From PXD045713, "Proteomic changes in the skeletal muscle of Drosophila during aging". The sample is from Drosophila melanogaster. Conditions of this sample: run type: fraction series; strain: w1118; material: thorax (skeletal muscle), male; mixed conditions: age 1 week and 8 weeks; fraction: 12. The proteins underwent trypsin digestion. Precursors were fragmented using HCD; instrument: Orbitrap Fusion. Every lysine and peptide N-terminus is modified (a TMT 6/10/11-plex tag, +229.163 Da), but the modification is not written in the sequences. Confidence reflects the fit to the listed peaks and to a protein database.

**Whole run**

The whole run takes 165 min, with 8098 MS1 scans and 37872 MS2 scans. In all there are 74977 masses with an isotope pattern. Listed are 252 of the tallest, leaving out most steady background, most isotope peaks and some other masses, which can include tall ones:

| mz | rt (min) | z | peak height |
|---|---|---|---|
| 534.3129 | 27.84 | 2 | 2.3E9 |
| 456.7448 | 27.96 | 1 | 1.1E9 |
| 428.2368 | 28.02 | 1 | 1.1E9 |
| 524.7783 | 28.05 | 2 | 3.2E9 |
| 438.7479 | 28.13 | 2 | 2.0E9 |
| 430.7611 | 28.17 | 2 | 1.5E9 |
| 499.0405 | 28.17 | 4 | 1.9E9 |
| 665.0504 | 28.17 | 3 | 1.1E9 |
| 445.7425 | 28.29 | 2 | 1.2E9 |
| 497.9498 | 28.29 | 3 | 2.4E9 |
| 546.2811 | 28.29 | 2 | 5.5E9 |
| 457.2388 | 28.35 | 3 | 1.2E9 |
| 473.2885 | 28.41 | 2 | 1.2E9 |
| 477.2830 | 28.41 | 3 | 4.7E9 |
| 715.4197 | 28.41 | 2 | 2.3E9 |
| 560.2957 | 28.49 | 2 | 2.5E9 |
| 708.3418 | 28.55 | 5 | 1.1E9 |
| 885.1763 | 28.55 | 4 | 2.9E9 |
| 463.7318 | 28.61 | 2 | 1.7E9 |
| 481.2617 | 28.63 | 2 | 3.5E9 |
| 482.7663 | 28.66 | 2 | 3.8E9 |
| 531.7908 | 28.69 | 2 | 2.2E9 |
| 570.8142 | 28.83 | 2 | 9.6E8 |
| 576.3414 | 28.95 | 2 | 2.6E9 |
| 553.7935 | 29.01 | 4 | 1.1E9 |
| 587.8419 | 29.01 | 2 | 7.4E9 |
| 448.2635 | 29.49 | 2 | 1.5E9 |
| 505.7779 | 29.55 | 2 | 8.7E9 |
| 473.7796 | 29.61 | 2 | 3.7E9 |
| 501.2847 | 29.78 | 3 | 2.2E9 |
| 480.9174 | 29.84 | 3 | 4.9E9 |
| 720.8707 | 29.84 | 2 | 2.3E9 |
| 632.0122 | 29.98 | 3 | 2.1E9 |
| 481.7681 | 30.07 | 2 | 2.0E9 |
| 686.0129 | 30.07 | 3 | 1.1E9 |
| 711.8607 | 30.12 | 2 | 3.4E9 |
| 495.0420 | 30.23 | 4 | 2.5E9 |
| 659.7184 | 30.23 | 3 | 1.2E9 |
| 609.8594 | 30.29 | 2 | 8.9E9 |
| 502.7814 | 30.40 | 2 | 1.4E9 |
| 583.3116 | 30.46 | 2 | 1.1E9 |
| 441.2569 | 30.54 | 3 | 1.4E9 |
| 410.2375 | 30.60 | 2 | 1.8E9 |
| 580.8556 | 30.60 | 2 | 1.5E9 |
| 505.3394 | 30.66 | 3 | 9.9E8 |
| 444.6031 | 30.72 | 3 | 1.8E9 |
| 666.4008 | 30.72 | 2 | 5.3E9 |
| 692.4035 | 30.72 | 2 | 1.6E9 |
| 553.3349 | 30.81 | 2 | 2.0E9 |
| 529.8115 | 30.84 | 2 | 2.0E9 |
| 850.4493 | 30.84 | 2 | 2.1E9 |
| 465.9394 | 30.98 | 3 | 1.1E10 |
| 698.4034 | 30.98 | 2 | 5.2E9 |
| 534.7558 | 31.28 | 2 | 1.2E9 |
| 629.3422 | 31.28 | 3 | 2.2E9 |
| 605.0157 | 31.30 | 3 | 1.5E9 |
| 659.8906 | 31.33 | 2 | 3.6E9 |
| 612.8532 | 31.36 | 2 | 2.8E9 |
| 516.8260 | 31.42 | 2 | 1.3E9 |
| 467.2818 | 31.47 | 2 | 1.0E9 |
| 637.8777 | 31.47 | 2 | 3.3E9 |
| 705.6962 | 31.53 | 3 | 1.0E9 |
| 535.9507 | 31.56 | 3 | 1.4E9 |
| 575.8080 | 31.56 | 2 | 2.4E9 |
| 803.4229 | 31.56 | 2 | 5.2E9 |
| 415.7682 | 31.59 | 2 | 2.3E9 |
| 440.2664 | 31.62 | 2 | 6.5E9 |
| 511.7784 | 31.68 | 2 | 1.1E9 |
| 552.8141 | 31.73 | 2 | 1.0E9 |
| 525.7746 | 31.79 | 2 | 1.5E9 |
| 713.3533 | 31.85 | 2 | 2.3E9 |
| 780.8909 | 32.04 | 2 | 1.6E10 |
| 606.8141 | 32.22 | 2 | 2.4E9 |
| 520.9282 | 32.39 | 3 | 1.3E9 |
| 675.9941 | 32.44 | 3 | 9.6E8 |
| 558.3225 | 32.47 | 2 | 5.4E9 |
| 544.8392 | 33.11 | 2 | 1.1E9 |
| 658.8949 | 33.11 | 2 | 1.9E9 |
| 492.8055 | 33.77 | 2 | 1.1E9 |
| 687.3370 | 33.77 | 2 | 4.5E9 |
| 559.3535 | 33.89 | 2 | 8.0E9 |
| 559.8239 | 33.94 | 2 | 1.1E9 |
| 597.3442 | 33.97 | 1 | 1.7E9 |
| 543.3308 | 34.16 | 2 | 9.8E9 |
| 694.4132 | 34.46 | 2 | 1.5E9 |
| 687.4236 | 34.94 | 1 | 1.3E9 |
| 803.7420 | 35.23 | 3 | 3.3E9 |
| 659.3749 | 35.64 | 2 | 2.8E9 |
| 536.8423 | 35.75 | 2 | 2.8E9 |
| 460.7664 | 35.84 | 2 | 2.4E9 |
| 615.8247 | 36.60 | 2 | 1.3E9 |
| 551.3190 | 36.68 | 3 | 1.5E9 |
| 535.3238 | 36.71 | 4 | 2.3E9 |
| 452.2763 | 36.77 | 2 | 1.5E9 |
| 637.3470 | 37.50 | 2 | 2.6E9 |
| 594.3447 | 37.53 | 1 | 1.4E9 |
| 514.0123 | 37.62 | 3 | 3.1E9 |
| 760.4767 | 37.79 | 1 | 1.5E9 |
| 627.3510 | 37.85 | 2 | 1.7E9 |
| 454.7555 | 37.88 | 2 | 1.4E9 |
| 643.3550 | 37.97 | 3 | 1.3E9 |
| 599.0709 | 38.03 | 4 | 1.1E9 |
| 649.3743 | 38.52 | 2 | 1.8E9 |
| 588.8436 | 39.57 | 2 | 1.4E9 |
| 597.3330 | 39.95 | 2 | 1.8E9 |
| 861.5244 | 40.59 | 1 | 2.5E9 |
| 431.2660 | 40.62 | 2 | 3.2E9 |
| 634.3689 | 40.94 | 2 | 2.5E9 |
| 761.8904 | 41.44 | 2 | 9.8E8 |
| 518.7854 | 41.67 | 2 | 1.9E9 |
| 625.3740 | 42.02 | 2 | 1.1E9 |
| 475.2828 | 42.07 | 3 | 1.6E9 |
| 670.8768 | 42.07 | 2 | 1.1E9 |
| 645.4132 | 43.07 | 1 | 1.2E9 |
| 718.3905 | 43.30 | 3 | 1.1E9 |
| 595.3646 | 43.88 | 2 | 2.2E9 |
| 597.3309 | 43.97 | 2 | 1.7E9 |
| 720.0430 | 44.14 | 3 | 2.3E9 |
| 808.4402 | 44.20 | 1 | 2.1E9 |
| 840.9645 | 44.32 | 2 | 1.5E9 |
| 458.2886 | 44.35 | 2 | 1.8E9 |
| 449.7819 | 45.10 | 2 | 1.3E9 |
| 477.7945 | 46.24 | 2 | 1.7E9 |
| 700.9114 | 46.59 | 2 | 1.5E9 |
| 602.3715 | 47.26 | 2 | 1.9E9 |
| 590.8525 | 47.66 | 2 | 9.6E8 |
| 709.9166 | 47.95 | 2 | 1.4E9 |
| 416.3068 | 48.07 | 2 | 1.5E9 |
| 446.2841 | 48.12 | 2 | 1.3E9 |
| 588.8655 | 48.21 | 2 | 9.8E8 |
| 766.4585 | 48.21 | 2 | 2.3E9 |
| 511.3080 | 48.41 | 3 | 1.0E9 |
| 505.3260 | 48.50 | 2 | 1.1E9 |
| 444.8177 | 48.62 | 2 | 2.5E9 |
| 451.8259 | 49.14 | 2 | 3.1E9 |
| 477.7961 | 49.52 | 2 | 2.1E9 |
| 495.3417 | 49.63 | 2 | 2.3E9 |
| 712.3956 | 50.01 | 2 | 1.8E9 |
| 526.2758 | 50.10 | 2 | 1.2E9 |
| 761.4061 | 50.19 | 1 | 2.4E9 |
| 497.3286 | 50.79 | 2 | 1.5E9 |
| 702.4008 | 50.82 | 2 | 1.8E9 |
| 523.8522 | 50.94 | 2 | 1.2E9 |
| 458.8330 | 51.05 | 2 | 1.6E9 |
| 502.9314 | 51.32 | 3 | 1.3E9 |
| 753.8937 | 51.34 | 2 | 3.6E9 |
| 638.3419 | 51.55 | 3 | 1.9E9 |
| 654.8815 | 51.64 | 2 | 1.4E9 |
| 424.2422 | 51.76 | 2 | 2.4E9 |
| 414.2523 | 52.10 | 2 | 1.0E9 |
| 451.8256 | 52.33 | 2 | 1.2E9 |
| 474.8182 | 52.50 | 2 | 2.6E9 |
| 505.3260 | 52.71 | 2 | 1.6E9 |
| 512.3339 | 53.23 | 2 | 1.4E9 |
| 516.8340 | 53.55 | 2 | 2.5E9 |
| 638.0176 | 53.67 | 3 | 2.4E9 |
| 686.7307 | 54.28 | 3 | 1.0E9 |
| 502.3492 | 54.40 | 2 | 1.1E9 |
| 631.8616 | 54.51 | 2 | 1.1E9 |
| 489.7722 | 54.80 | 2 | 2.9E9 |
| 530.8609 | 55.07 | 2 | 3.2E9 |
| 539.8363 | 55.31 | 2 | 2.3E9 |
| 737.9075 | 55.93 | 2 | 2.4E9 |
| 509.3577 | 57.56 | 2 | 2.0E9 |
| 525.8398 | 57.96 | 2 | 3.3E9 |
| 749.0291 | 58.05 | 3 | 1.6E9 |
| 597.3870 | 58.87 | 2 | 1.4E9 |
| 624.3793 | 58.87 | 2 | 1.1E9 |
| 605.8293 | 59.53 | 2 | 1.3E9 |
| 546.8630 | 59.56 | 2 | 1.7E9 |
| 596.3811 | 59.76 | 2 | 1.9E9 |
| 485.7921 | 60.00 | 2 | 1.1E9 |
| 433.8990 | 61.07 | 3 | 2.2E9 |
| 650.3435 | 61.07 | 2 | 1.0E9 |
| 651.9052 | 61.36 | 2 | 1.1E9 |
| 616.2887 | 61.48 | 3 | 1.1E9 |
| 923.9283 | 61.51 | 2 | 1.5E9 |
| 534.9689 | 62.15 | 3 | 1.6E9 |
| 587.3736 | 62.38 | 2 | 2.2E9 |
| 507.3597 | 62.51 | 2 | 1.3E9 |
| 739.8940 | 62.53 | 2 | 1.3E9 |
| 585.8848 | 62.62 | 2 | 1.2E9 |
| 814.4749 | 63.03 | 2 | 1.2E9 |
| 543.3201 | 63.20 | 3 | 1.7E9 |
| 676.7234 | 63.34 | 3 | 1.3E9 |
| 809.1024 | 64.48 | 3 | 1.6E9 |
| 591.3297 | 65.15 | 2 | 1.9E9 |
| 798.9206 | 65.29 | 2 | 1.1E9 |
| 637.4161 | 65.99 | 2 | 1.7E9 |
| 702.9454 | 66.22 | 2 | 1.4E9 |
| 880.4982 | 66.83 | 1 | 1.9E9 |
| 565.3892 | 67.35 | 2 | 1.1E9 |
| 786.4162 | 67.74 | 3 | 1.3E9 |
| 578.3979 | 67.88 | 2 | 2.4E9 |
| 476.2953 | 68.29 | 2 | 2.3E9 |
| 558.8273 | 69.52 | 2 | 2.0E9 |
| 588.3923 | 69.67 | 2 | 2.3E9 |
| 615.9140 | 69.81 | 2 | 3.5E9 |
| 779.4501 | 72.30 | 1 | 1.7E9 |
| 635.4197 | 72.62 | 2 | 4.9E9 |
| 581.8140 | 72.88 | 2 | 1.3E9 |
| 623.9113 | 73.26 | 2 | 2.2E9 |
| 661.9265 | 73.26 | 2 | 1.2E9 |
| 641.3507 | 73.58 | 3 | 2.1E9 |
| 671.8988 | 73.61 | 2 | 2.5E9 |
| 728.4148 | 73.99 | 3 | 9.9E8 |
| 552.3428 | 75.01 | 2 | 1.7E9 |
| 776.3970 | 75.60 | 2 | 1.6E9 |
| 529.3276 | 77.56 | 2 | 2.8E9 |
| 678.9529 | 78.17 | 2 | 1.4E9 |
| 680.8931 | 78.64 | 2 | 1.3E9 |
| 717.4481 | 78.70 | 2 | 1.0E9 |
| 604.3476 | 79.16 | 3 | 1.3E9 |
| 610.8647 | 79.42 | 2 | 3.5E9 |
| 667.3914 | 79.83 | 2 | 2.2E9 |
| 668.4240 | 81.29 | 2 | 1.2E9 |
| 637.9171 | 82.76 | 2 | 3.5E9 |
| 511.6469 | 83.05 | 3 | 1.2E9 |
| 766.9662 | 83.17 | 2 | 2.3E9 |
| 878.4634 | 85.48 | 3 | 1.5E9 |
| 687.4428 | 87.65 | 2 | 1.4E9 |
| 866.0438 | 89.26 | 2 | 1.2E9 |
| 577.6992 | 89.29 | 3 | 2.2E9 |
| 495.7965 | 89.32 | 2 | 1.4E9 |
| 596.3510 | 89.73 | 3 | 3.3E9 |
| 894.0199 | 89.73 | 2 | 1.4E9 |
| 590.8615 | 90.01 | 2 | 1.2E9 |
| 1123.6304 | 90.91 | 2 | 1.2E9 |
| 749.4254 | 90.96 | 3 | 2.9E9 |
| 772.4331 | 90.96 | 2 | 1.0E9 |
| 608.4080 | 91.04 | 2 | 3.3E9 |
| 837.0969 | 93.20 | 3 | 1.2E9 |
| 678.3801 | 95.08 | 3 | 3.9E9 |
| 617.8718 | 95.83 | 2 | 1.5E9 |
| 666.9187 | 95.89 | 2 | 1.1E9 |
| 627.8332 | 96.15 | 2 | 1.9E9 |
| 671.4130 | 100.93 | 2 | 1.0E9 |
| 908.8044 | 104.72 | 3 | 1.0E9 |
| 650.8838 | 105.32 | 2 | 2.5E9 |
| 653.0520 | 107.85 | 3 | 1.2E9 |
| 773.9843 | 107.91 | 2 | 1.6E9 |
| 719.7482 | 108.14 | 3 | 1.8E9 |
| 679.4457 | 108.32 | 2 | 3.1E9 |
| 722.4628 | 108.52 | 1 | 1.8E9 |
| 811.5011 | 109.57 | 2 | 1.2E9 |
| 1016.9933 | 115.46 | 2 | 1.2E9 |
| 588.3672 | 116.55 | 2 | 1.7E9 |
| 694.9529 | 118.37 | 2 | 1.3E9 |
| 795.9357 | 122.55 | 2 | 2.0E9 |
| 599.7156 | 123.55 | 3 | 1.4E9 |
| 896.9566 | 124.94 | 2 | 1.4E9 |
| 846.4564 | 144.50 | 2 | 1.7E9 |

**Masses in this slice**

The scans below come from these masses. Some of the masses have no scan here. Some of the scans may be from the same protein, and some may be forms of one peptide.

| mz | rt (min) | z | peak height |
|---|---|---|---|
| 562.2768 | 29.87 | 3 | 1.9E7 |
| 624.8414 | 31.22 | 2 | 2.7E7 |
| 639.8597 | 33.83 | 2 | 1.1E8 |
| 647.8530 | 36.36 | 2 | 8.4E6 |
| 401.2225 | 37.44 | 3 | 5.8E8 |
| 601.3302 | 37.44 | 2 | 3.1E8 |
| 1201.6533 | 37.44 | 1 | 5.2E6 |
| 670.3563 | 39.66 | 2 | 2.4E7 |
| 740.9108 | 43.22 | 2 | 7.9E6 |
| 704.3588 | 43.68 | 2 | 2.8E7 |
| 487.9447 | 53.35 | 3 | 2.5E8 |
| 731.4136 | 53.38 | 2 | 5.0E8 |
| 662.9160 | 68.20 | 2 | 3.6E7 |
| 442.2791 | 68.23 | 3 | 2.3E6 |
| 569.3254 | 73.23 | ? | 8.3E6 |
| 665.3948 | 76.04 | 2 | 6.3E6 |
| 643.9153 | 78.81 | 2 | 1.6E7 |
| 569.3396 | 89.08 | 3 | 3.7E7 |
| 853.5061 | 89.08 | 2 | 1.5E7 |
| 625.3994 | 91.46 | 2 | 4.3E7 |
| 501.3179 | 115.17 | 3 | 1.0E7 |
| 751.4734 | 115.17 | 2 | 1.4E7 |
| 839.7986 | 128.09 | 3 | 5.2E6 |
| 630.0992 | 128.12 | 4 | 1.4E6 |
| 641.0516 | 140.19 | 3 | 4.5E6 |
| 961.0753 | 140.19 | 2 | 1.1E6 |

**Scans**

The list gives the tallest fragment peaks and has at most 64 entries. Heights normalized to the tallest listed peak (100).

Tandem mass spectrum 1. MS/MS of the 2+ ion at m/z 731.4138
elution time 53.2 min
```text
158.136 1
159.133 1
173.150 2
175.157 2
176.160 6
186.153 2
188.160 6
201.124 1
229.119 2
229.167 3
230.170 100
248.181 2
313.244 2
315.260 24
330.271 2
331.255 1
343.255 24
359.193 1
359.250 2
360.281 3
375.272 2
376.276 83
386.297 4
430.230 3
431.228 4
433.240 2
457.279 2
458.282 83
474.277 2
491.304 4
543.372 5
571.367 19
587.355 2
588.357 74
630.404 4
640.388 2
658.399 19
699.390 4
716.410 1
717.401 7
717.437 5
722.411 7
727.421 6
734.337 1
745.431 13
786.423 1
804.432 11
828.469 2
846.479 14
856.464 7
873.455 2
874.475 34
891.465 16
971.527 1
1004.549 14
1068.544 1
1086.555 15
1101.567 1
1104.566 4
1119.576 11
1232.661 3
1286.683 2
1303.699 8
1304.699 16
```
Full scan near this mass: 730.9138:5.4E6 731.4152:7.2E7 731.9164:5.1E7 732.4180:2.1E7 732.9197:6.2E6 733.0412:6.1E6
Candidate sequences:
- IDLSSEPDK | 99%
From: FI04487p (Kyat, Q8SXC2)
Labelled peaks:
376.276: y1
491.304: y2
588.357: y3
717.401: y4
804.432: y5
891.465: y6
1004.549: y7
1119.576: y8
343.255: b1
458.282: b2
571.367: b3
658.399: b4
745.431: b5
874.475: b6
971.527: b7
1086.555: b8
359.250: y1-NH3
474.277: y2-NH3
699.390: y4-H2O
786.423: y5-H2O
873.455: y6-H2O
1101.567: y8-H2O
640.388: b4-H2O
727.421: b5-H2O
856.464: b6-H2O
1068.544: b8-H2O
315.260: a1
543.372: a3
630.404: a4
717.437: a5
846.479: a6
722.411: precursor-H2O 2+
201.124: int. LS
229.119: int. DL
230.170: intact tag

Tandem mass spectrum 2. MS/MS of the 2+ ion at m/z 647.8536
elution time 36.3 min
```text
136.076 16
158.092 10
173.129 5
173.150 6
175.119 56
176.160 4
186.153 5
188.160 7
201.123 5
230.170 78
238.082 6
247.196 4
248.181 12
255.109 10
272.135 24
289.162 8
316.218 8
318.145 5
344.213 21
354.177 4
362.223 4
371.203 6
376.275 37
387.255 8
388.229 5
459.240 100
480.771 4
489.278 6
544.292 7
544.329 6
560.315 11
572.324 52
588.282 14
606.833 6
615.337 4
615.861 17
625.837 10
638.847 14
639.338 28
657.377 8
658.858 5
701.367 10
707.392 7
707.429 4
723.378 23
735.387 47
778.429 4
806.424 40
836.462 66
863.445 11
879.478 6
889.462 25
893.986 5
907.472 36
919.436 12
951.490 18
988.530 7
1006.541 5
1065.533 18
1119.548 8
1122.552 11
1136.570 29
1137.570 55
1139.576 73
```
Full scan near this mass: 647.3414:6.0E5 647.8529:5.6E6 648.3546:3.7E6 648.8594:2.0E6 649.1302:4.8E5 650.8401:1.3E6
Candidate sequences:
- NDIYATVNR | 99%
From: Moesin/ezrin/radixin homolog 1 (Cdep, A8JQT5)
Labelled peaks:
175.119: y1
289.162: y2
388.229: y3
489.278: y4
560.315: y5
723.378: y6
836.462: y7
951.490: y8
344.213: b1
459.240: b2
572.324: b3
735.387: b4
806.424: b5
907.472: b6
1006.541: b7
158.092: y1-NH3
272.135: y2-NH3
371.203: y3-NH3
889.462: b6-H2O
988.530: b7-H2O
316.218: a1
544.329: a3
707.392: a4
778.429: a5
879.478: a6
638.847: precursor-H2O 2+
639.338: precursor-NH3 2+
173.129: int. TV-CO
201.123: int. TV
136.076: imm. Y
230.170: intact tag

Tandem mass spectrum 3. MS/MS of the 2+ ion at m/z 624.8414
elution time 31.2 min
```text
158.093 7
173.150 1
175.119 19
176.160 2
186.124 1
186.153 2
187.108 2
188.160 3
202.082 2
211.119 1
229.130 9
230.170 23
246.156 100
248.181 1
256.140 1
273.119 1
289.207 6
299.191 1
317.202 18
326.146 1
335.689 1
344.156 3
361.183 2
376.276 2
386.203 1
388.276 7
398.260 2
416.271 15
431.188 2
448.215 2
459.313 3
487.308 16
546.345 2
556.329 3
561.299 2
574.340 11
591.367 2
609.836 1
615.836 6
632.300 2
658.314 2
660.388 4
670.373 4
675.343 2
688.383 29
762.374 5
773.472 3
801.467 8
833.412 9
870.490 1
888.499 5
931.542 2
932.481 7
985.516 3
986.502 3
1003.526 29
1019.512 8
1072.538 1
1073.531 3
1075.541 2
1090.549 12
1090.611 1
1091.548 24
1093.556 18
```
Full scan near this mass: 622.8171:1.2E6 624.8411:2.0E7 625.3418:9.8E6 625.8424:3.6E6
Candidate sequences:
- SVASNLSDAR | 99%
From: Secretory 24AB, isoform A (Sec24AB, A1Z813)
Labelled peaks:
175.119: y1
246.156: y2
361.183: y3
448.215: y4
561.299: y5
675.343: y6
762.374: y7
833.412: y8
932.481: y9
317.202: b1
416.271: b2
487.308: b3
574.340: b4
688.383: b5
801.467: b6
888.499: b7
1003.526: b8
158.093: y1-NH3
229.130: y2-NH3
344.156: y3-NH3
431.188: y4-NH3
658.314: y6-NH3
398.260: b2-H2O
556.329: b4-H2O
670.373: b5-H2O
870.490: b7-H2O
985.516: b8-H2O
986.502: b8-NH3
289.207: a1
388.276: a2
459.313: a3
546.345: a4
660.388: a5
773.472: a6
615.836: precursor-H2O 2+
202.082: int. SN
273.119: int. ASN
386.203: int. ASNL
230.170: intact tag

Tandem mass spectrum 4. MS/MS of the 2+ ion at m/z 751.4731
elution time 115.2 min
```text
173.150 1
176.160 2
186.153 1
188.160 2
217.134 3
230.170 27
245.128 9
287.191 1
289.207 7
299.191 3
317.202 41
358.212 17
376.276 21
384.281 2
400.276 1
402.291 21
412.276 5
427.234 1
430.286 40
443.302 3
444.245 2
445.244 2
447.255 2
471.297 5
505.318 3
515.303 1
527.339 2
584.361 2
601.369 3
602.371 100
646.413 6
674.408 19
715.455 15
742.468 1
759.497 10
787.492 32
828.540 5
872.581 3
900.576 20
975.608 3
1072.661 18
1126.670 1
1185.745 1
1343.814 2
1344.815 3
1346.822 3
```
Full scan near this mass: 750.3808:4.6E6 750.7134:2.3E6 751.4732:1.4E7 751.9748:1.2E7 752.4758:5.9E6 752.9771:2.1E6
Candidate sequences:
- SLPFLIPEK | 99%
From: Alpha-1,2-mannosyltransferase Alg9 (Alg9, Q9VBV8)
Labelled peaks:
376.276: y1
505.318: y2
602.371: y3
715.455: y4
828.540: y5
975.608: y6
1072.661: y7
1185.745: y8
317.202: b1
430.286: b2
527.339: b3
674.408: b4
787.492: b5
900.576: b6
1126.670: b8
584.361: y3-H2O
412.276: b2-H2O
289.207: a1
402.291: a2
646.413: a4
759.497: a5
872.581: a6
742.468: precursor-H2O 2+
217.134: int. PF-CO
245.128: int. PF
358.212: int. LPF
471.297: int. LPFL
230.170: intact tag

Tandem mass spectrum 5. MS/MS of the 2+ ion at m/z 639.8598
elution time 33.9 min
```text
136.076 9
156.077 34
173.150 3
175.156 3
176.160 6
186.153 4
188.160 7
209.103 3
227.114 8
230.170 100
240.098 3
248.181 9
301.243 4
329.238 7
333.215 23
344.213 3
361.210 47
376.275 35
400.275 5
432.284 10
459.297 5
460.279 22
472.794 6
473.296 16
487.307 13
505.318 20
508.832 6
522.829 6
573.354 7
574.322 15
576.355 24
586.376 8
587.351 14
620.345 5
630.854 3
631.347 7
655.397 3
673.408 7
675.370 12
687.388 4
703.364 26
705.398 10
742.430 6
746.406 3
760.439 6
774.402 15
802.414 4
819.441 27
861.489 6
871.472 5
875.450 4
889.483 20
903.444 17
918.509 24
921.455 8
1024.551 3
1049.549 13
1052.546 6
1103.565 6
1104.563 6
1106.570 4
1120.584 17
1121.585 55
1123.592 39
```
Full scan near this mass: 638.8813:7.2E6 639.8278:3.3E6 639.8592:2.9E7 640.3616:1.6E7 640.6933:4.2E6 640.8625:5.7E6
Candidate sequences:
- MVNEAEK | 99%
From: Heat shock 70 kDa protein cognate 4 (Hsc70-4, P11147) (or a close relative)
Labelled peaks:
376.275: y1
505.318: y2
576.355: y3
705.398: y4
819.441: y5
918.509: y6
361.210: b1
460.279: b2
574.322: b3
703.364: b4
774.402: b5
903.444: b6
487.307: y2-H2O
687.388: y4-H2O
802.414: y5-NH3
333.215: a1
432.284: a2
675.370: a4
746.406: a5
875.450: a6
630.854: precursor-H2O 2+
631.347: precursor-NH3 2+
230.170: intact tag

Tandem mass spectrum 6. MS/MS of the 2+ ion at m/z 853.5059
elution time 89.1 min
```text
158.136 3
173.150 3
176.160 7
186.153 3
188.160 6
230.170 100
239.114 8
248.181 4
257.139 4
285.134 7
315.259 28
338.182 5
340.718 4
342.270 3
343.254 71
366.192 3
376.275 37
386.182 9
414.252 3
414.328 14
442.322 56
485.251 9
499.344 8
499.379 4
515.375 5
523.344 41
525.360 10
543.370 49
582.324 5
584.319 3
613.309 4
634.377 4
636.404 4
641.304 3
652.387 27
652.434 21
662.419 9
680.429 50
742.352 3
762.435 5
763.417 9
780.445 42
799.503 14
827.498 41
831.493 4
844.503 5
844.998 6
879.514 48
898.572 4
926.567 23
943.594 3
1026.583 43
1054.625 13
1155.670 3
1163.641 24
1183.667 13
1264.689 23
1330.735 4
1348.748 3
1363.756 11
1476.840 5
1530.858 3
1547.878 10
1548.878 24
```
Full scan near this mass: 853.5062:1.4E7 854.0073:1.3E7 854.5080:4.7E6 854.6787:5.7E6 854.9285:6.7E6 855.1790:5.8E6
Candidate sequences:
- LVTHFVQEFK | 99%
From: Heat shock 70 kDa protein cognate 4 (Hsc70-4, P11147)
Labelled peaks:
376.275: y1
523.344: y2
652.387: y3
780.445: y4
879.514: y5
1026.583: y6
1163.641: y7
582.324: y7 2+
1264.689: y8
1363.756: y9
343.254: b1
442.322: b2
543.370: b3
680.429: b4
827.498: b5
414.252: b5 2+
926.567: b6
1054.625: b7
1183.667: b8
1330.735: b9
634.377: y3-H2O
762.435: y4-H2O
763.417: y4-NH3
525.360: b3-H2O
662.419: b4-H2O
315.259: a1
414.328: a2
515.375: a3
652.434: a4
799.503: a5
898.572: a6
1155.670: a8
844.503: precursor-H2O 2+
844.998: precursor-NH3 2+
239.114: int. TH
257.139: int. HF-CO
285.134: int. HF
338.182: int. VTH
386.182: int. THF
485.251: int. VTHF
230.170: intact tag

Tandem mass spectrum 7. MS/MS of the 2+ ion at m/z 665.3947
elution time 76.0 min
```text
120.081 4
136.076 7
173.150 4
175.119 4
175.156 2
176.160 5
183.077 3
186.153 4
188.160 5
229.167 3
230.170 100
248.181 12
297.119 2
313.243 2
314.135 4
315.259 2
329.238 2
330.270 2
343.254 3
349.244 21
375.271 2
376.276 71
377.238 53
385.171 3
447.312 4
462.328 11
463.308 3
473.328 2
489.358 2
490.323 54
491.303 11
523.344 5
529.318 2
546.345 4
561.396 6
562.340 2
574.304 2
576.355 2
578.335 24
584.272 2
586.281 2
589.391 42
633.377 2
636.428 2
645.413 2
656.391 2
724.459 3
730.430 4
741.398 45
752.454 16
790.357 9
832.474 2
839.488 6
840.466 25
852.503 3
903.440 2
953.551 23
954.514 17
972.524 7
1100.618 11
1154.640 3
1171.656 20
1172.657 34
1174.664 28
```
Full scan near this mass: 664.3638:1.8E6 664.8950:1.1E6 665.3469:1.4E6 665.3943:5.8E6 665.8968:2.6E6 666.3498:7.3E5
Candidate sequences:
- FLVYSDK | 99%
From: LDL receptor protein 1, isoform F (LRP1, A0A0B4KFD1)
Labelled peaks:
376.276: y1
491.303: y2
578.335: y3
741.398: y4
840.466: y5
953.551: y6
377.238: b1
490.323: b2
589.391: b3
752.454: b4
839.488: b5
954.514: b6
349.244: a1
462.328: a2
561.396: a3
724.459: a4
656.391: precursor-H2O 2+
120.081: imm. F
136.076: imm. Y
230.170: intact tag

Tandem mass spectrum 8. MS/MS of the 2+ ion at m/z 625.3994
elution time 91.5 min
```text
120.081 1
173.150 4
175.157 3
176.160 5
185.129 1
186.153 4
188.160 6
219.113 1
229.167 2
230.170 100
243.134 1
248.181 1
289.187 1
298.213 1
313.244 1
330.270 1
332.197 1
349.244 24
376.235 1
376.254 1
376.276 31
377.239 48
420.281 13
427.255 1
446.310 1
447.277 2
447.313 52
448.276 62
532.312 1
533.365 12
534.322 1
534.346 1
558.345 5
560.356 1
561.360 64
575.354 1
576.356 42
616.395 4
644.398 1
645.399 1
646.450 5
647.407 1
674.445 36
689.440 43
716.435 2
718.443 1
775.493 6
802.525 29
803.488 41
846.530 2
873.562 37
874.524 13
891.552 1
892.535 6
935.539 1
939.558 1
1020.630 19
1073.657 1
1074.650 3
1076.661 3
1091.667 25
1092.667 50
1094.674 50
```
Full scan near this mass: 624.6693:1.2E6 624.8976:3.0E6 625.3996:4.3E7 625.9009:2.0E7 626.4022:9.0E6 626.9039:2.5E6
Candidate sequences:
- FALLEAK | 99%
From: Probable cytochrome P450 9f2 (Cyp9f2, Q9VG82)
Labelled peaks:
376.276: y1
447.313: y2
576.356: y3
689.440: y4
802.525: y5
873.562: y6
377.239: b1
448.276: b2
561.360: b3
674.445: b4
803.488: b5
874.524: b6
558.345: y3-H2O
349.244: a1
420.281: a2
533.365: a3
646.450: a4
775.493: a5
846.530: a6
616.395: precursor-H2O 2+
185.129: int. AL
243.134: int. LE
298.213: int. ALL
427.255: int. ALLE
120.081: imm. F
230.170: intact tag

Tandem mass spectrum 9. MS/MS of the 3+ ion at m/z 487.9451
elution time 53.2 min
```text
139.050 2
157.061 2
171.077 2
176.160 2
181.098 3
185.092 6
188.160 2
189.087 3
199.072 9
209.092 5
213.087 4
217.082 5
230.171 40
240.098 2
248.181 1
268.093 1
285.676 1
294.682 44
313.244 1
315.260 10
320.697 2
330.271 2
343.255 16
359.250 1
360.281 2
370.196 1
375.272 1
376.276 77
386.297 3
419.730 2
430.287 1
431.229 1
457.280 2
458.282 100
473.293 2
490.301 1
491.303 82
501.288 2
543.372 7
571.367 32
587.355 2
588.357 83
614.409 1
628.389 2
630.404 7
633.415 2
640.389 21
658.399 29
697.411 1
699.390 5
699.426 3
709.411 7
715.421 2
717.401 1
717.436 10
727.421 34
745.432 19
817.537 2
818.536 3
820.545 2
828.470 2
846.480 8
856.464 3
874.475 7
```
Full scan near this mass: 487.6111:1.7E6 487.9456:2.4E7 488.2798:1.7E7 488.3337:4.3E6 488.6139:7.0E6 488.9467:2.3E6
The same neutral mass as scan 1, in a different charge state and at about the same time. Shared peaks include scan 1's b3, b4, b5, b6, y1, y2, y3 and y4.
Candidate sequences:
- IDLSSEPDK | 99%
From: FI04487p (Kyat, Q8SXC2)
Labelled peaks:
376.276: y1
491.303: y2
588.357: y3
294.682: y3 2+
717.401: y4
343.255: b1
458.282: b2
571.367: b3
658.399: b4
745.432: b5
874.475: b6
359.250: y1-NH3
473.293: y2-H2O
285.676: y3-H2O 2+
699.390: y4-H2O
640.389: b4-H2O
727.421: b5-H2O
856.464: b6-H2O
315.260: a1
430.287: a2
543.372: a3
630.404: a4
717.436: a5
846.480: a6
185.092: int. PD-CO
189.087: int. SE-CO
199.072: int. SE-H2O
213.087: int. PD
217.082: int. SE
230.171: intact tag

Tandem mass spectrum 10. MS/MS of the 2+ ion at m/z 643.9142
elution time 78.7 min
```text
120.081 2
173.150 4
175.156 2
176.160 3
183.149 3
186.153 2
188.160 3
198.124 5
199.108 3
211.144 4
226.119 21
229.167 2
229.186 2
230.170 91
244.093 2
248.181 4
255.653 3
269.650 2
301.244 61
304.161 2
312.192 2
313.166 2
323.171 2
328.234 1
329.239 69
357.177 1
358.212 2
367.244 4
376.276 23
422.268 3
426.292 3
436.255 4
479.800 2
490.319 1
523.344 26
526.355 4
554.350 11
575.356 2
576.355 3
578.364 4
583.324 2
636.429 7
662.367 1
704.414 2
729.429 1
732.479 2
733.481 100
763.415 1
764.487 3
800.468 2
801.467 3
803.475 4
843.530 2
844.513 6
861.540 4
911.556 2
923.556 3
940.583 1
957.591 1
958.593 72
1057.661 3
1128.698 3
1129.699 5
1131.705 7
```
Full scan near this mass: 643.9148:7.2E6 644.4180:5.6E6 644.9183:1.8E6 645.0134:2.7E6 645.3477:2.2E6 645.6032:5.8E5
Candidate sequences:
- VPQPLFK | 99%
From: RE14563p (Q6GKZ8)
Labelled peaks:
376.276: y1
523.344: y2
636.429: y3
733.481: y4
367.244: y4 2+
861.540: y5
958.593: y6
479.800: y6 2+
329.239: b1
426.292: b2
554.350: b3
764.487: b5
911.556: b6
844.513: y5-NH3
301.244: a1
526.355: a3
183.149: int. PL-CO
198.124: int. PQ-CO
211.144: int. PL
226.119: int. PQ
323.171: int. PQP
358.212: int. PLF
436.255: int. PQPL
583.324: int. PQPLF
120.081: imm. F
230.170: intact tag

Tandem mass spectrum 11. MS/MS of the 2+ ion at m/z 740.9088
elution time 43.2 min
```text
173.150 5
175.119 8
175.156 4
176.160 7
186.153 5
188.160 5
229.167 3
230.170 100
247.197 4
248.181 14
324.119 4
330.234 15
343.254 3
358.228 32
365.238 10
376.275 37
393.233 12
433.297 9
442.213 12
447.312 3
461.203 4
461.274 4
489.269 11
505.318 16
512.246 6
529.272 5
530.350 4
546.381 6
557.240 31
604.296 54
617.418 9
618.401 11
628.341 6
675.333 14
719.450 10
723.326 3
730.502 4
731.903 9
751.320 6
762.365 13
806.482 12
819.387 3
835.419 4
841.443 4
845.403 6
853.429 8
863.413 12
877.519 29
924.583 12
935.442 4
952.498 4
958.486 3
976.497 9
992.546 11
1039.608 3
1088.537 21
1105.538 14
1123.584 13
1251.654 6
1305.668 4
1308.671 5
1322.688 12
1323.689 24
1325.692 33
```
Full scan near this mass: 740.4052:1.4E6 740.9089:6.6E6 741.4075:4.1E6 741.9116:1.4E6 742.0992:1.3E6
Candidate sequences:
- QMDASTLEK | 99%
From: Moesin/ezrin/radixin homolog 1 (Cdep, A8JQT5)
Labelled peaks:
376.275: y1
505.318: y2
618.401: y3
719.450: y4
806.482: y5
877.519: y6
992.546: y7
1123.584: y8
358.228: b1
489.269: b2
604.296: b3
675.333: b4
762.365: b5
863.413: b6
976.497: b7
1105.538: b8
845.403: b6-H2O
958.486: b7-H2O
330.234: a1
461.274: a2
835.419: a6
731.903: precursor-H2O 2+
230.170: intact tag

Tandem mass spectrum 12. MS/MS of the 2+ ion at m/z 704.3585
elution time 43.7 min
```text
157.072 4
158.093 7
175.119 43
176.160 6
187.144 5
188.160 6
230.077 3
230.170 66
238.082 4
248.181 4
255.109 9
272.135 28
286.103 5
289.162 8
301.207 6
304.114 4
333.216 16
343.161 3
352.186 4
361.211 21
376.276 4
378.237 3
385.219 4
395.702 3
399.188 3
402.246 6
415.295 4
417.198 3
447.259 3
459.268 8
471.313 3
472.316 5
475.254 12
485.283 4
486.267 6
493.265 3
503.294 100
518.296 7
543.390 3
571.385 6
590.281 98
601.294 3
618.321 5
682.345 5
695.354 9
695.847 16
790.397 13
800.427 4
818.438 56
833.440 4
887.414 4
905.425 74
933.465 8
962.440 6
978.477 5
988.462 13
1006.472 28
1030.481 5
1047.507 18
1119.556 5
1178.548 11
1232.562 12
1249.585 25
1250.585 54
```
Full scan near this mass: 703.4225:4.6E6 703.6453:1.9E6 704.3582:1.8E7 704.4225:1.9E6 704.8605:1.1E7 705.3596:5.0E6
Candidate sequences:
- MNDISDTINR | 99%
From: LD24308p (orion, Q9W3M4)
Labelled peaks:
175.119: y1
289.162: y2
402.246: y3
503.294: y4
618.321: y5
818.438: y7
933.465: y8
1047.507: y9
361.211: b1
475.254: b2
590.281: b3
790.397: b5
905.425: b6
1006.472: b7
1119.556: b8
158.093: y1-NH3
272.135: y2-NH3
385.219: y3-NH3
485.283: y4-H2O
486.267: y4-NH3
601.294: y5-NH3
800.427: y7-H2O
1030.481: y9-NH3
887.414: b6-H2O
988.462: b7-H2O
333.216: a1
447.259: a2
978.477: a7
695.354: precursor-H2O 2+
695.847: precursor-NH3 2+
230.077: int. ND
286.103: int. SDT-H2O
304.114: int. SDT
343.161: int. NDI
417.198: int. ISDT
230.170: intact tag

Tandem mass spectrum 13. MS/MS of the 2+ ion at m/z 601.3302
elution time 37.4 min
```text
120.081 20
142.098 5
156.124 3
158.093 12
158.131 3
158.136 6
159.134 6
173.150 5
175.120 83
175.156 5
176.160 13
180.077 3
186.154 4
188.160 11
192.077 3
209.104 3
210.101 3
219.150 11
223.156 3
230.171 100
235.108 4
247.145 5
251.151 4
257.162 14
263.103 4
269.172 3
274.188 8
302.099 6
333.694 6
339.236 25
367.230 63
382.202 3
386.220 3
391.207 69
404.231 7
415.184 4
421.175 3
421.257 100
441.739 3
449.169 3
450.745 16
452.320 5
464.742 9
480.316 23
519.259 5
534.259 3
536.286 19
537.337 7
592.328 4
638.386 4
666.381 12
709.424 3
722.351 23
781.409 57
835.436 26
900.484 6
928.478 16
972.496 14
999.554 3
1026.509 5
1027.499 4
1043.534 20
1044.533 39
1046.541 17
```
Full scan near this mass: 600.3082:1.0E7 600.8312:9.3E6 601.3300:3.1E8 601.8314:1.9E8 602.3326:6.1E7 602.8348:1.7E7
Candidate sequences:
- HLGEDFVR | 99%
From: FI04487p (Kyat, Q8SXC2)
Labelled peaks:
175.120: y1
274.188: y2
421.257: y3
536.286: y4
722.351: y6
835.436: y7
367.230: b1
480.316: b2
537.337: b3
666.381: b4
333.694: b4 2+
781.409: b5
391.207: b5 2+
928.478: b6
464.742: b6 2+
158.093: y1-NH3
257.162: y2-NH3
404.231: y3-NH3
519.259: y4-NH3
382.202: b5-H2O 2+
339.236: a1
452.320: a2
638.386: a4
900.484: a6
592.328: precursor-H2O 2+
219.150: int. FV-CO
235.108: int. DF-CO
247.145: int. FV
263.103: int. DF
302.099: int. GED
415.184: int. LGED
449.169: int. GEDF
120.081: imm. F
230.171: intact tag

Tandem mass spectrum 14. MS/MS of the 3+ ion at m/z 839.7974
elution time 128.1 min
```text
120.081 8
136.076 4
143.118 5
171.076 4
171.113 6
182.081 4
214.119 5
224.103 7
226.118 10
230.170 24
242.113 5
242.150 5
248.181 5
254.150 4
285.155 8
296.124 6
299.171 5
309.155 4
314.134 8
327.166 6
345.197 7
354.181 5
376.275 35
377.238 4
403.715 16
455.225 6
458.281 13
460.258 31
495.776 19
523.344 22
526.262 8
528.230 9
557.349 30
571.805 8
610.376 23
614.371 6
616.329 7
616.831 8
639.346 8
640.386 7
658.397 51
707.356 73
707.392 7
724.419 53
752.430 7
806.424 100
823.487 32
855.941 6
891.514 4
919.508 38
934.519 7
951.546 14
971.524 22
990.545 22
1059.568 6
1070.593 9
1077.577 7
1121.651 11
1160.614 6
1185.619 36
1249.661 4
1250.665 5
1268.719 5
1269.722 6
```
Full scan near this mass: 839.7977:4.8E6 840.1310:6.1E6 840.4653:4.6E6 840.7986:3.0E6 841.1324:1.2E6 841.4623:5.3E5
Candidate sequences:
- FTNDVIASTAFGLQVNSFK | 99%
From: Probable cytochrome P450 9f2 (Cyp9f2, Q9VG82)
Labelled peaks:
376.275: y1
523.344: y2
610.376: y3
724.419: y4
823.487: y5
951.546: y6
1121.651: y8
1268.719: y9
377.238: b1
707.356: b4
806.424: b5
919.508: b6
990.545: b7
1077.577: b8
1249.661: b10
707.392: y4-NH3
934.519: y6-NH3
1059.568: b8-H2O
1160.614: b9-H2O
891.514: a6
143.118: int. GL-CO
171.113: int. GL
214.119: int. VN
242.150: int. LQ
299.171: int. GLQ
120.081: imm. F
230.170: intact tag
1250.665: b10 isotope
1269.722: y9 isotope

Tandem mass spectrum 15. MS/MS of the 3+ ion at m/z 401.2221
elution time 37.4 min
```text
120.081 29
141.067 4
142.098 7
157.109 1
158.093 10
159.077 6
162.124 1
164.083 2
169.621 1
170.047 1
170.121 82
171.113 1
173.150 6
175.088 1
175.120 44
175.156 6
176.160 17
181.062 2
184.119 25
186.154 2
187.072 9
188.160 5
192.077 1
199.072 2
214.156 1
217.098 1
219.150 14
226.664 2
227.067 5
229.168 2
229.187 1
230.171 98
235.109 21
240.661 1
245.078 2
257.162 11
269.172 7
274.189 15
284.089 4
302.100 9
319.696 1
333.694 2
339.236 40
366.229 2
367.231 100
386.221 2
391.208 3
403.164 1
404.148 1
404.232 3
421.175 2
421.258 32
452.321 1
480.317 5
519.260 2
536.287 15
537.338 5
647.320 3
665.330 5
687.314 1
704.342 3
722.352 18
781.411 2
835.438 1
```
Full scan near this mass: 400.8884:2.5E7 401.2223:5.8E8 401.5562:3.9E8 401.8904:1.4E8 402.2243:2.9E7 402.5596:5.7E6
Same neutral mass as scan 13, in a different charge state and at about the same time. The peaks in common include scan 13's b5, b5 2+, y1, y2, y3, y4, y6 and y7.
Candidate sequences:
- HLGEDFVR | 99%
From: FI04487p (Kyat, Q8SXC2)
Labelled peaks:
175.120: y1
274.189: y2
421.258: y3
536.287: y4
665.330: y5
722.352: y6
835.438: y7
367.231: b1
184.119: b1 2+
480.317: b2
240.661: b2 2+
537.338: b3
269.172: b3 2+
333.694: b4 2+
781.411: b5
391.208: b5 2+
157.109: y1-H2O
158.093: y1-NH3
257.162: y2-NH3
404.232: y3-NH3
519.260: y4-NH3
647.320: y5-H2O
704.342: y6-H2O
339.236: a1
452.321: a2
159.077: int. GE-CO
171.113: int. LG
187.072: int. GE
227.067: int. ED-H2O
245.078: int. ED
284.089: int. GED-H2O
302.100: int. GED
120.081: imm. F
230.171: intact tag

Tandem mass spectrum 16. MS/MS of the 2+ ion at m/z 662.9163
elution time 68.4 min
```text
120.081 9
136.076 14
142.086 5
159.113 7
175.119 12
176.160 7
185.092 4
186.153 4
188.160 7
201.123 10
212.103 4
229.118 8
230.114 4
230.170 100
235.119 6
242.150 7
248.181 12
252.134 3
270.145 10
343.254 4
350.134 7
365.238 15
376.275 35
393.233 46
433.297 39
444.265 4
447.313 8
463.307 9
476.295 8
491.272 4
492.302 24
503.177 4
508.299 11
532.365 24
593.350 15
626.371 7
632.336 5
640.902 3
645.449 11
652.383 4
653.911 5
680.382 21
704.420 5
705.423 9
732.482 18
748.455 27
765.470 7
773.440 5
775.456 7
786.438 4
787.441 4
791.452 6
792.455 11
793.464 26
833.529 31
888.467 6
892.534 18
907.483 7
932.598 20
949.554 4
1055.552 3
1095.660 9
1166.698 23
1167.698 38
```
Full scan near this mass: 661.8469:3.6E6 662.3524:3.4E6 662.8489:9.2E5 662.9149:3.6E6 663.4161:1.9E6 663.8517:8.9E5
Candidate sequences:
- YVTSLVGK | 99%
From: Replication protein A 70 kDa DNA-binding subunit (RPA1, Q24492)
Labelled peaks:
376.275: y1
433.297: y2
532.365: y3
645.449: y4
732.482: y5
833.529: y6
932.598: y7
393.233: b1
492.302: b2
593.350: b3
680.382: b4
793.464: b5
892.534: b6
949.554: b7
775.456: b5-H2O
365.238: a1
652.383: a4
765.470: a5
653.911: precursor-H2O 2+
201.123: int. VT
136.076: imm. Y
230.170: intact tag

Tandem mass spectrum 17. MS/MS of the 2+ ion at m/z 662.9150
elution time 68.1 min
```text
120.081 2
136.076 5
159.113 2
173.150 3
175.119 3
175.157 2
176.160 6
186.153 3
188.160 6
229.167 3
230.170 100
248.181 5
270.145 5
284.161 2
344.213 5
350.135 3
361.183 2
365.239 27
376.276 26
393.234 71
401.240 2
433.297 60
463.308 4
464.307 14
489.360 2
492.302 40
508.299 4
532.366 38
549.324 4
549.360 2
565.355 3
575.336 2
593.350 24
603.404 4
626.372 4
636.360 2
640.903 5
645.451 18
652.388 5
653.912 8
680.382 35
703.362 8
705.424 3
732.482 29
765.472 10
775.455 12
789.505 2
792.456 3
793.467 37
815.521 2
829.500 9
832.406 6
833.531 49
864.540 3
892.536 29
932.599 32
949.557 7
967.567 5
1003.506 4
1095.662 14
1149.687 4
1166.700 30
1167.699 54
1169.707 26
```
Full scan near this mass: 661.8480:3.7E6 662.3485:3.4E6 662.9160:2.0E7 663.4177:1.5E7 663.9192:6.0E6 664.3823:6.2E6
The same precursor as scan 16 and at about the same time. The peaks in common include that scan's b7, y1, y2, y3, y4, y5, y6 and y7.
Candidate sequences:
- YVTSLVGK | 99%
From: Replication protein A 70 kDa DNA-binding subunit (RPA1, Q24492)
Labelled peaks:
376.276: y1
433.297: y2
532.366: y3
645.451: y4
732.482: y5
833.531: y6
932.599: y7
393.234: b1
492.302: b2
593.350: b3
680.382: b4
793.467: b5
892.536: b6
949.557: b7
815.521: y6-H2O
575.336: b3-H2O
775.455: b5-H2O
365.239: a1
464.307: a2
565.355: a3
652.388: a4
765.472: a5
864.540: a6
653.912: precursor-H2O 2+
401.240: int. VTSL
136.076: imm. Y
230.170: intact tag

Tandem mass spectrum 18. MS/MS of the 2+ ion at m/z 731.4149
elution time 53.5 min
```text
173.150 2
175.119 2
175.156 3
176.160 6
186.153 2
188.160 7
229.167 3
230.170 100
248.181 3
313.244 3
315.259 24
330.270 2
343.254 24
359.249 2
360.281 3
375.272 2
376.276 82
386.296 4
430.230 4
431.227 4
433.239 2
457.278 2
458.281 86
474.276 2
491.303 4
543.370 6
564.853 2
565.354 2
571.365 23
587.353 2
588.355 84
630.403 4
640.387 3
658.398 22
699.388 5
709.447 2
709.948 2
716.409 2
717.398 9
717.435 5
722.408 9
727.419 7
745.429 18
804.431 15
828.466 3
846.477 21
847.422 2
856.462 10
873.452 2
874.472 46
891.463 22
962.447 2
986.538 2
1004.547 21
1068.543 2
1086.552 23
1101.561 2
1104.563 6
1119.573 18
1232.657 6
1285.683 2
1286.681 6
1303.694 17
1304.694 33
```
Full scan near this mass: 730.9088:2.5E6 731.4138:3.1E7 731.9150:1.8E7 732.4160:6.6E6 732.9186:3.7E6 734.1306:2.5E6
The same neutral mass as scan 9, in a different charge state and at about the same time. Shared peaks include scan 9's b3, b4, b5, b6, y1, y2, y3 and y4.
Candidate sequences:
- IDLSSEPDK | 99%
From: FI04487p (Kyat, Q8SXC2)
Labelled peaks:
376.276: y1
491.303: y2
588.355: y3
717.398: y4
804.431: y5
891.463: y6
1004.547: y7
1119.573: y8
343.254: b1
458.281: b2
571.365: b3
658.398: b4
745.429: b5
874.472: b6
1086.552: b8
359.249: y1-NH3
474.276: y2-NH3
699.388: y4-H2O
873.452: y6-H2O
986.538: y7-H2O
1101.561: y8-H2O
640.387: b4-H2O
727.419: b5-H2O
856.462: b6-H2O
1068.543: b8-H2O
315.259: a1
543.370: a3
630.403: a4
717.435: a5
846.477: a6
722.408: precursor-H2O 2+
230.170: intact tag

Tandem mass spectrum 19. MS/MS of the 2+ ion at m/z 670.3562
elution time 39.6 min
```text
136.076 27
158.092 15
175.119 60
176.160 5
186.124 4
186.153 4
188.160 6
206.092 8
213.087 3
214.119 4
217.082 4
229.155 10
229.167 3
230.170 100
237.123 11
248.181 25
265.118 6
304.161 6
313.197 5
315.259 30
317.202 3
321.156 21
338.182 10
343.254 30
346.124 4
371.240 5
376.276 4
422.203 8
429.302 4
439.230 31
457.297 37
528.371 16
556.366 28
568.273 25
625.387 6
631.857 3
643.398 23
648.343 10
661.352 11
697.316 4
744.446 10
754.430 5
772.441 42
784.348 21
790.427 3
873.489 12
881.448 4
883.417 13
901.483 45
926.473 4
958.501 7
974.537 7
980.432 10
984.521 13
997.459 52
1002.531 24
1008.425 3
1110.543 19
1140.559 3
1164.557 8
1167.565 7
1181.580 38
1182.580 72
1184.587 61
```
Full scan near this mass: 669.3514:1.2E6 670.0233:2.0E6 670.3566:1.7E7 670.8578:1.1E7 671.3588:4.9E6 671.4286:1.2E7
Candidate sequences:
- INVSEETYR | 99%
From: Guanylate cyclase soluble subunit beta-1 (Gycbeta100B, Q9VA09)
Labelled peaks:
175.119: y1
338.182: y2
439.230: y3
568.273: y4
697.316: y5
784.348: y6
883.417: y7
997.459: y8
343.254: b1
457.297: b2
556.366: b3
643.398: b4
772.441: b5
901.483: b6
1002.531: b7
158.092: y1-NH3
321.156: y2-NH3
422.203: y3-NH3
980.432: y8-NH3
625.387: b4-H2O
754.430: b5-H2O
984.521: b7-H2O
315.259: a1
429.302: a2
528.371: a3
744.446: a5
873.489: a6
974.537: a7
661.352: precursor-H2O 2+
186.124: int. NV-CO
214.119: int. NV
217.082: int. SE
237.123: int. TY-CO
265.118: int. TY
346.124: int. SEE
136.076: imm. Y
230.170: intact tag

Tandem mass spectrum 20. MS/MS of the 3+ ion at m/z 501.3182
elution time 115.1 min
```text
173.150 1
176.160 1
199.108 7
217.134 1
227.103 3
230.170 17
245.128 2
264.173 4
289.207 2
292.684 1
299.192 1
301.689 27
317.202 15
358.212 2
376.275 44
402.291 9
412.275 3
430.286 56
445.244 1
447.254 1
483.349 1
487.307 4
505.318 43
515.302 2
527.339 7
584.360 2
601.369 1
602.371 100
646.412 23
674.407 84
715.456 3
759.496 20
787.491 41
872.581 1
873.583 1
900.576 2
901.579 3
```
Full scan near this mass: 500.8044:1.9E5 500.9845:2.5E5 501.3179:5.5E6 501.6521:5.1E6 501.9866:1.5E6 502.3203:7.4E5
The same neutral mass as scan 4, in a different charge state and at about the same time. Shared peaks include that scan's b3, b4, b5, b6, y1, y2, y3 and y4.
Candidate sequences:
- SLPFLIPEK | 99%
From: Alpha-1,2-mannosyltransferase Alg9 (Alg9, Q9VBV8)
Labelled peaks:
376.275: y1
505.318: y2
602.371: y3
301.689: y3 2+
715.456: y4
317.202: b1
430.286: b2
527.339: b3
674.407: b4
787.491: b5
900.576: b6
487.307: y2-H2O
584.360: y3-H2O
292.684: y3-H2O 2+
412.275: b2-H2O
289.207: a1
402.291: a2
646.412: a4
759.496: a5
872.581: a6
199.108: int. PE-CO
217.134: int. PF-CO
227.103: int. PE
245.128: int. PF
358.212: int. LPF
230.170: intact tag
873.583: a6 isotope

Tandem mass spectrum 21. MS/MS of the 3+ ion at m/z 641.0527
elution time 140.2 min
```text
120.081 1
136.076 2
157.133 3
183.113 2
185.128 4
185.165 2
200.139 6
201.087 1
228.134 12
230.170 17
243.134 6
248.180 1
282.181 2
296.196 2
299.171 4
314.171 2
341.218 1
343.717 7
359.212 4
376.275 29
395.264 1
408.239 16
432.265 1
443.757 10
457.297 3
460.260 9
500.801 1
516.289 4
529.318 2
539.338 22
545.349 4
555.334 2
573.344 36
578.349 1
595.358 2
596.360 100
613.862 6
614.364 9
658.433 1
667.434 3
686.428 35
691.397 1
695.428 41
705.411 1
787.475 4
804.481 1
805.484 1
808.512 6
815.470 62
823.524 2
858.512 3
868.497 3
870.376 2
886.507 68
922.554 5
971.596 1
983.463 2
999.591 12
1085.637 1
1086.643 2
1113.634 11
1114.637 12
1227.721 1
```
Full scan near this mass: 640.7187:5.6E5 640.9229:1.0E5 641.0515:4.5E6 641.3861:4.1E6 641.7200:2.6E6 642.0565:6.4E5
Candidate sequences:
- ETILEALNLVGYK | 99%
From: LDL receptor protein 1, isoform F (LRP1, A0A0B4KFD1)
Labelled peaks:
376.275: y1
539.338: y2
596.360: y3
695.428: y4
808.512: y5
922.554: y6
359.212: b1
460.260: b2
573.344: b3
686.428: b4
815.470: b5
886.507: b6
999.591: b7
1113.634: b8
578.349: y3-H2O
555.334: b3-H2O
868.497: b6-H2O
432.265: a2
545.349: a3
658.433: a4
787.475: a5
858.512: a6
971.596: a7
1085.637: a8
157.133: int. AL-CO
185.128: int. AL
200.139: int. LN-CO
201.087: int. EA
228.134: int. LN
243.134: int. LE
299.171: int. ALN
314.171: int. LEA
341.218: int. LNL
136.076: imm. Y
230.170: intact tag
1086.643: a8 isotope
1114.637: b8 isotope

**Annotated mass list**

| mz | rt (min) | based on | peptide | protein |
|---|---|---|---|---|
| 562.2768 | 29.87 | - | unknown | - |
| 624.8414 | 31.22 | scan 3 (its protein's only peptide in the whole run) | SVASNLSDAR | Sec24AB (rests on one peptide) |
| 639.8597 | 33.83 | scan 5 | MVNEAEK | Hsc70-4 (or a close relative) |
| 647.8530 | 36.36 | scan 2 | NDIYATVNR | Cdep |
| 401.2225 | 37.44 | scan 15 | HLGEDFVR | Kyat |
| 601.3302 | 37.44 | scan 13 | HLGEDFVR | Kyat |
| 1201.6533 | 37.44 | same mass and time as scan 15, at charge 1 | HLGEDFVR | Kyat |
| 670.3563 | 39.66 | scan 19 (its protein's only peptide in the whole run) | INVSEETYR | Gycbeta100B (rests on one peptide) |
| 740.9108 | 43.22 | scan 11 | QMDASTLEK | Cdep |
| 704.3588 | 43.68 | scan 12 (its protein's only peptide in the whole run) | MNDISDTINR | orion (rests on one peptide) |
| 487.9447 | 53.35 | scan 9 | IDLSSEPDK | Kyat |
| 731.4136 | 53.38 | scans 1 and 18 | IDLSSEPDK | Kyat |
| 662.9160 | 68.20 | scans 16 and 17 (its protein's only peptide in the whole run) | YVTSLVGK | RPA1 (rests on one peptide) |
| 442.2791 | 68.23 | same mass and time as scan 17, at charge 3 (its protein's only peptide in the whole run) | YVTSLVGK | RPA1 (rests on one peptide) |
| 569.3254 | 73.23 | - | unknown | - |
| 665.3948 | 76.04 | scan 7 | FLVYSDK | LRP1 |
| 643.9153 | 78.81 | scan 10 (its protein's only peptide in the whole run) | VPQPLFK | RE14563p (Q6GKZ8) (rests on one peptide) |
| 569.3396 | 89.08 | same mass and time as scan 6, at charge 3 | LVTHFVQEFK | Hsc70-4 |
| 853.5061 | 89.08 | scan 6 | LVTHFVQEFK | Hsc70-4 |
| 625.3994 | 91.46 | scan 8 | FALLEAK | Cyp9f2 |
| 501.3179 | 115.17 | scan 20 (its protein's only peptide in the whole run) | SLPFLIPEK | Alg9 (rests on one peptide) |
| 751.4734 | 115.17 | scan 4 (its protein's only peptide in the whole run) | SLPFLIPEK | Alg9 (rests on one peptide) |
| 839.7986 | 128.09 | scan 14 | FTNDVIASTAFGLQVNSFK | Cyp9f2 |
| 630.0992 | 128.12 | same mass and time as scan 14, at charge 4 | FTNDVIASTAFGLQVNSFK | Cyp9f2 |
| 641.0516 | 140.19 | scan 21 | ETILEALNLVGYK | LRP1 |
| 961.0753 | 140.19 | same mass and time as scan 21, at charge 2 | ETILEALNLVGYK | LRP1 |

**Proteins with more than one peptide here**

- Scans 1, 9, 13, 15 and 18: 2 peptides of FI04487p (Kyat, Q8SXC2). These scans cover residues 383-391 and 422-429 of its 450 residues.
- Scans 2 and 11: 2 peptides of Moesin/ezrin/radixin homolog 1 (Cdep, A8JQT5). These scans cover residues 774-782 and 1739-1747 of its 4273 residues.
- Scans 5 and 6: 2 peptides of Heat shock 70 kDa protein cognate 4 (Hsc70-4, P11147). These scans cover residues 237-246 and 518-524 of its 651 residues. 1 of the peptides could also come from a close relative.
- Scans 7 and 21: 2 peptides of LDL receptor protein 1, isoform F (LRP1, A0A0B4KFD1). These scans cover residues 633-639 and 2063-2075 of its 4752 residues.
- Scans 8 and 14: 2 peptides of Probable cytochrome P450 9f2 (Cyp9f2, Q9VG82). These scans cover residues 189-207 and 465-471 of its 516 residues.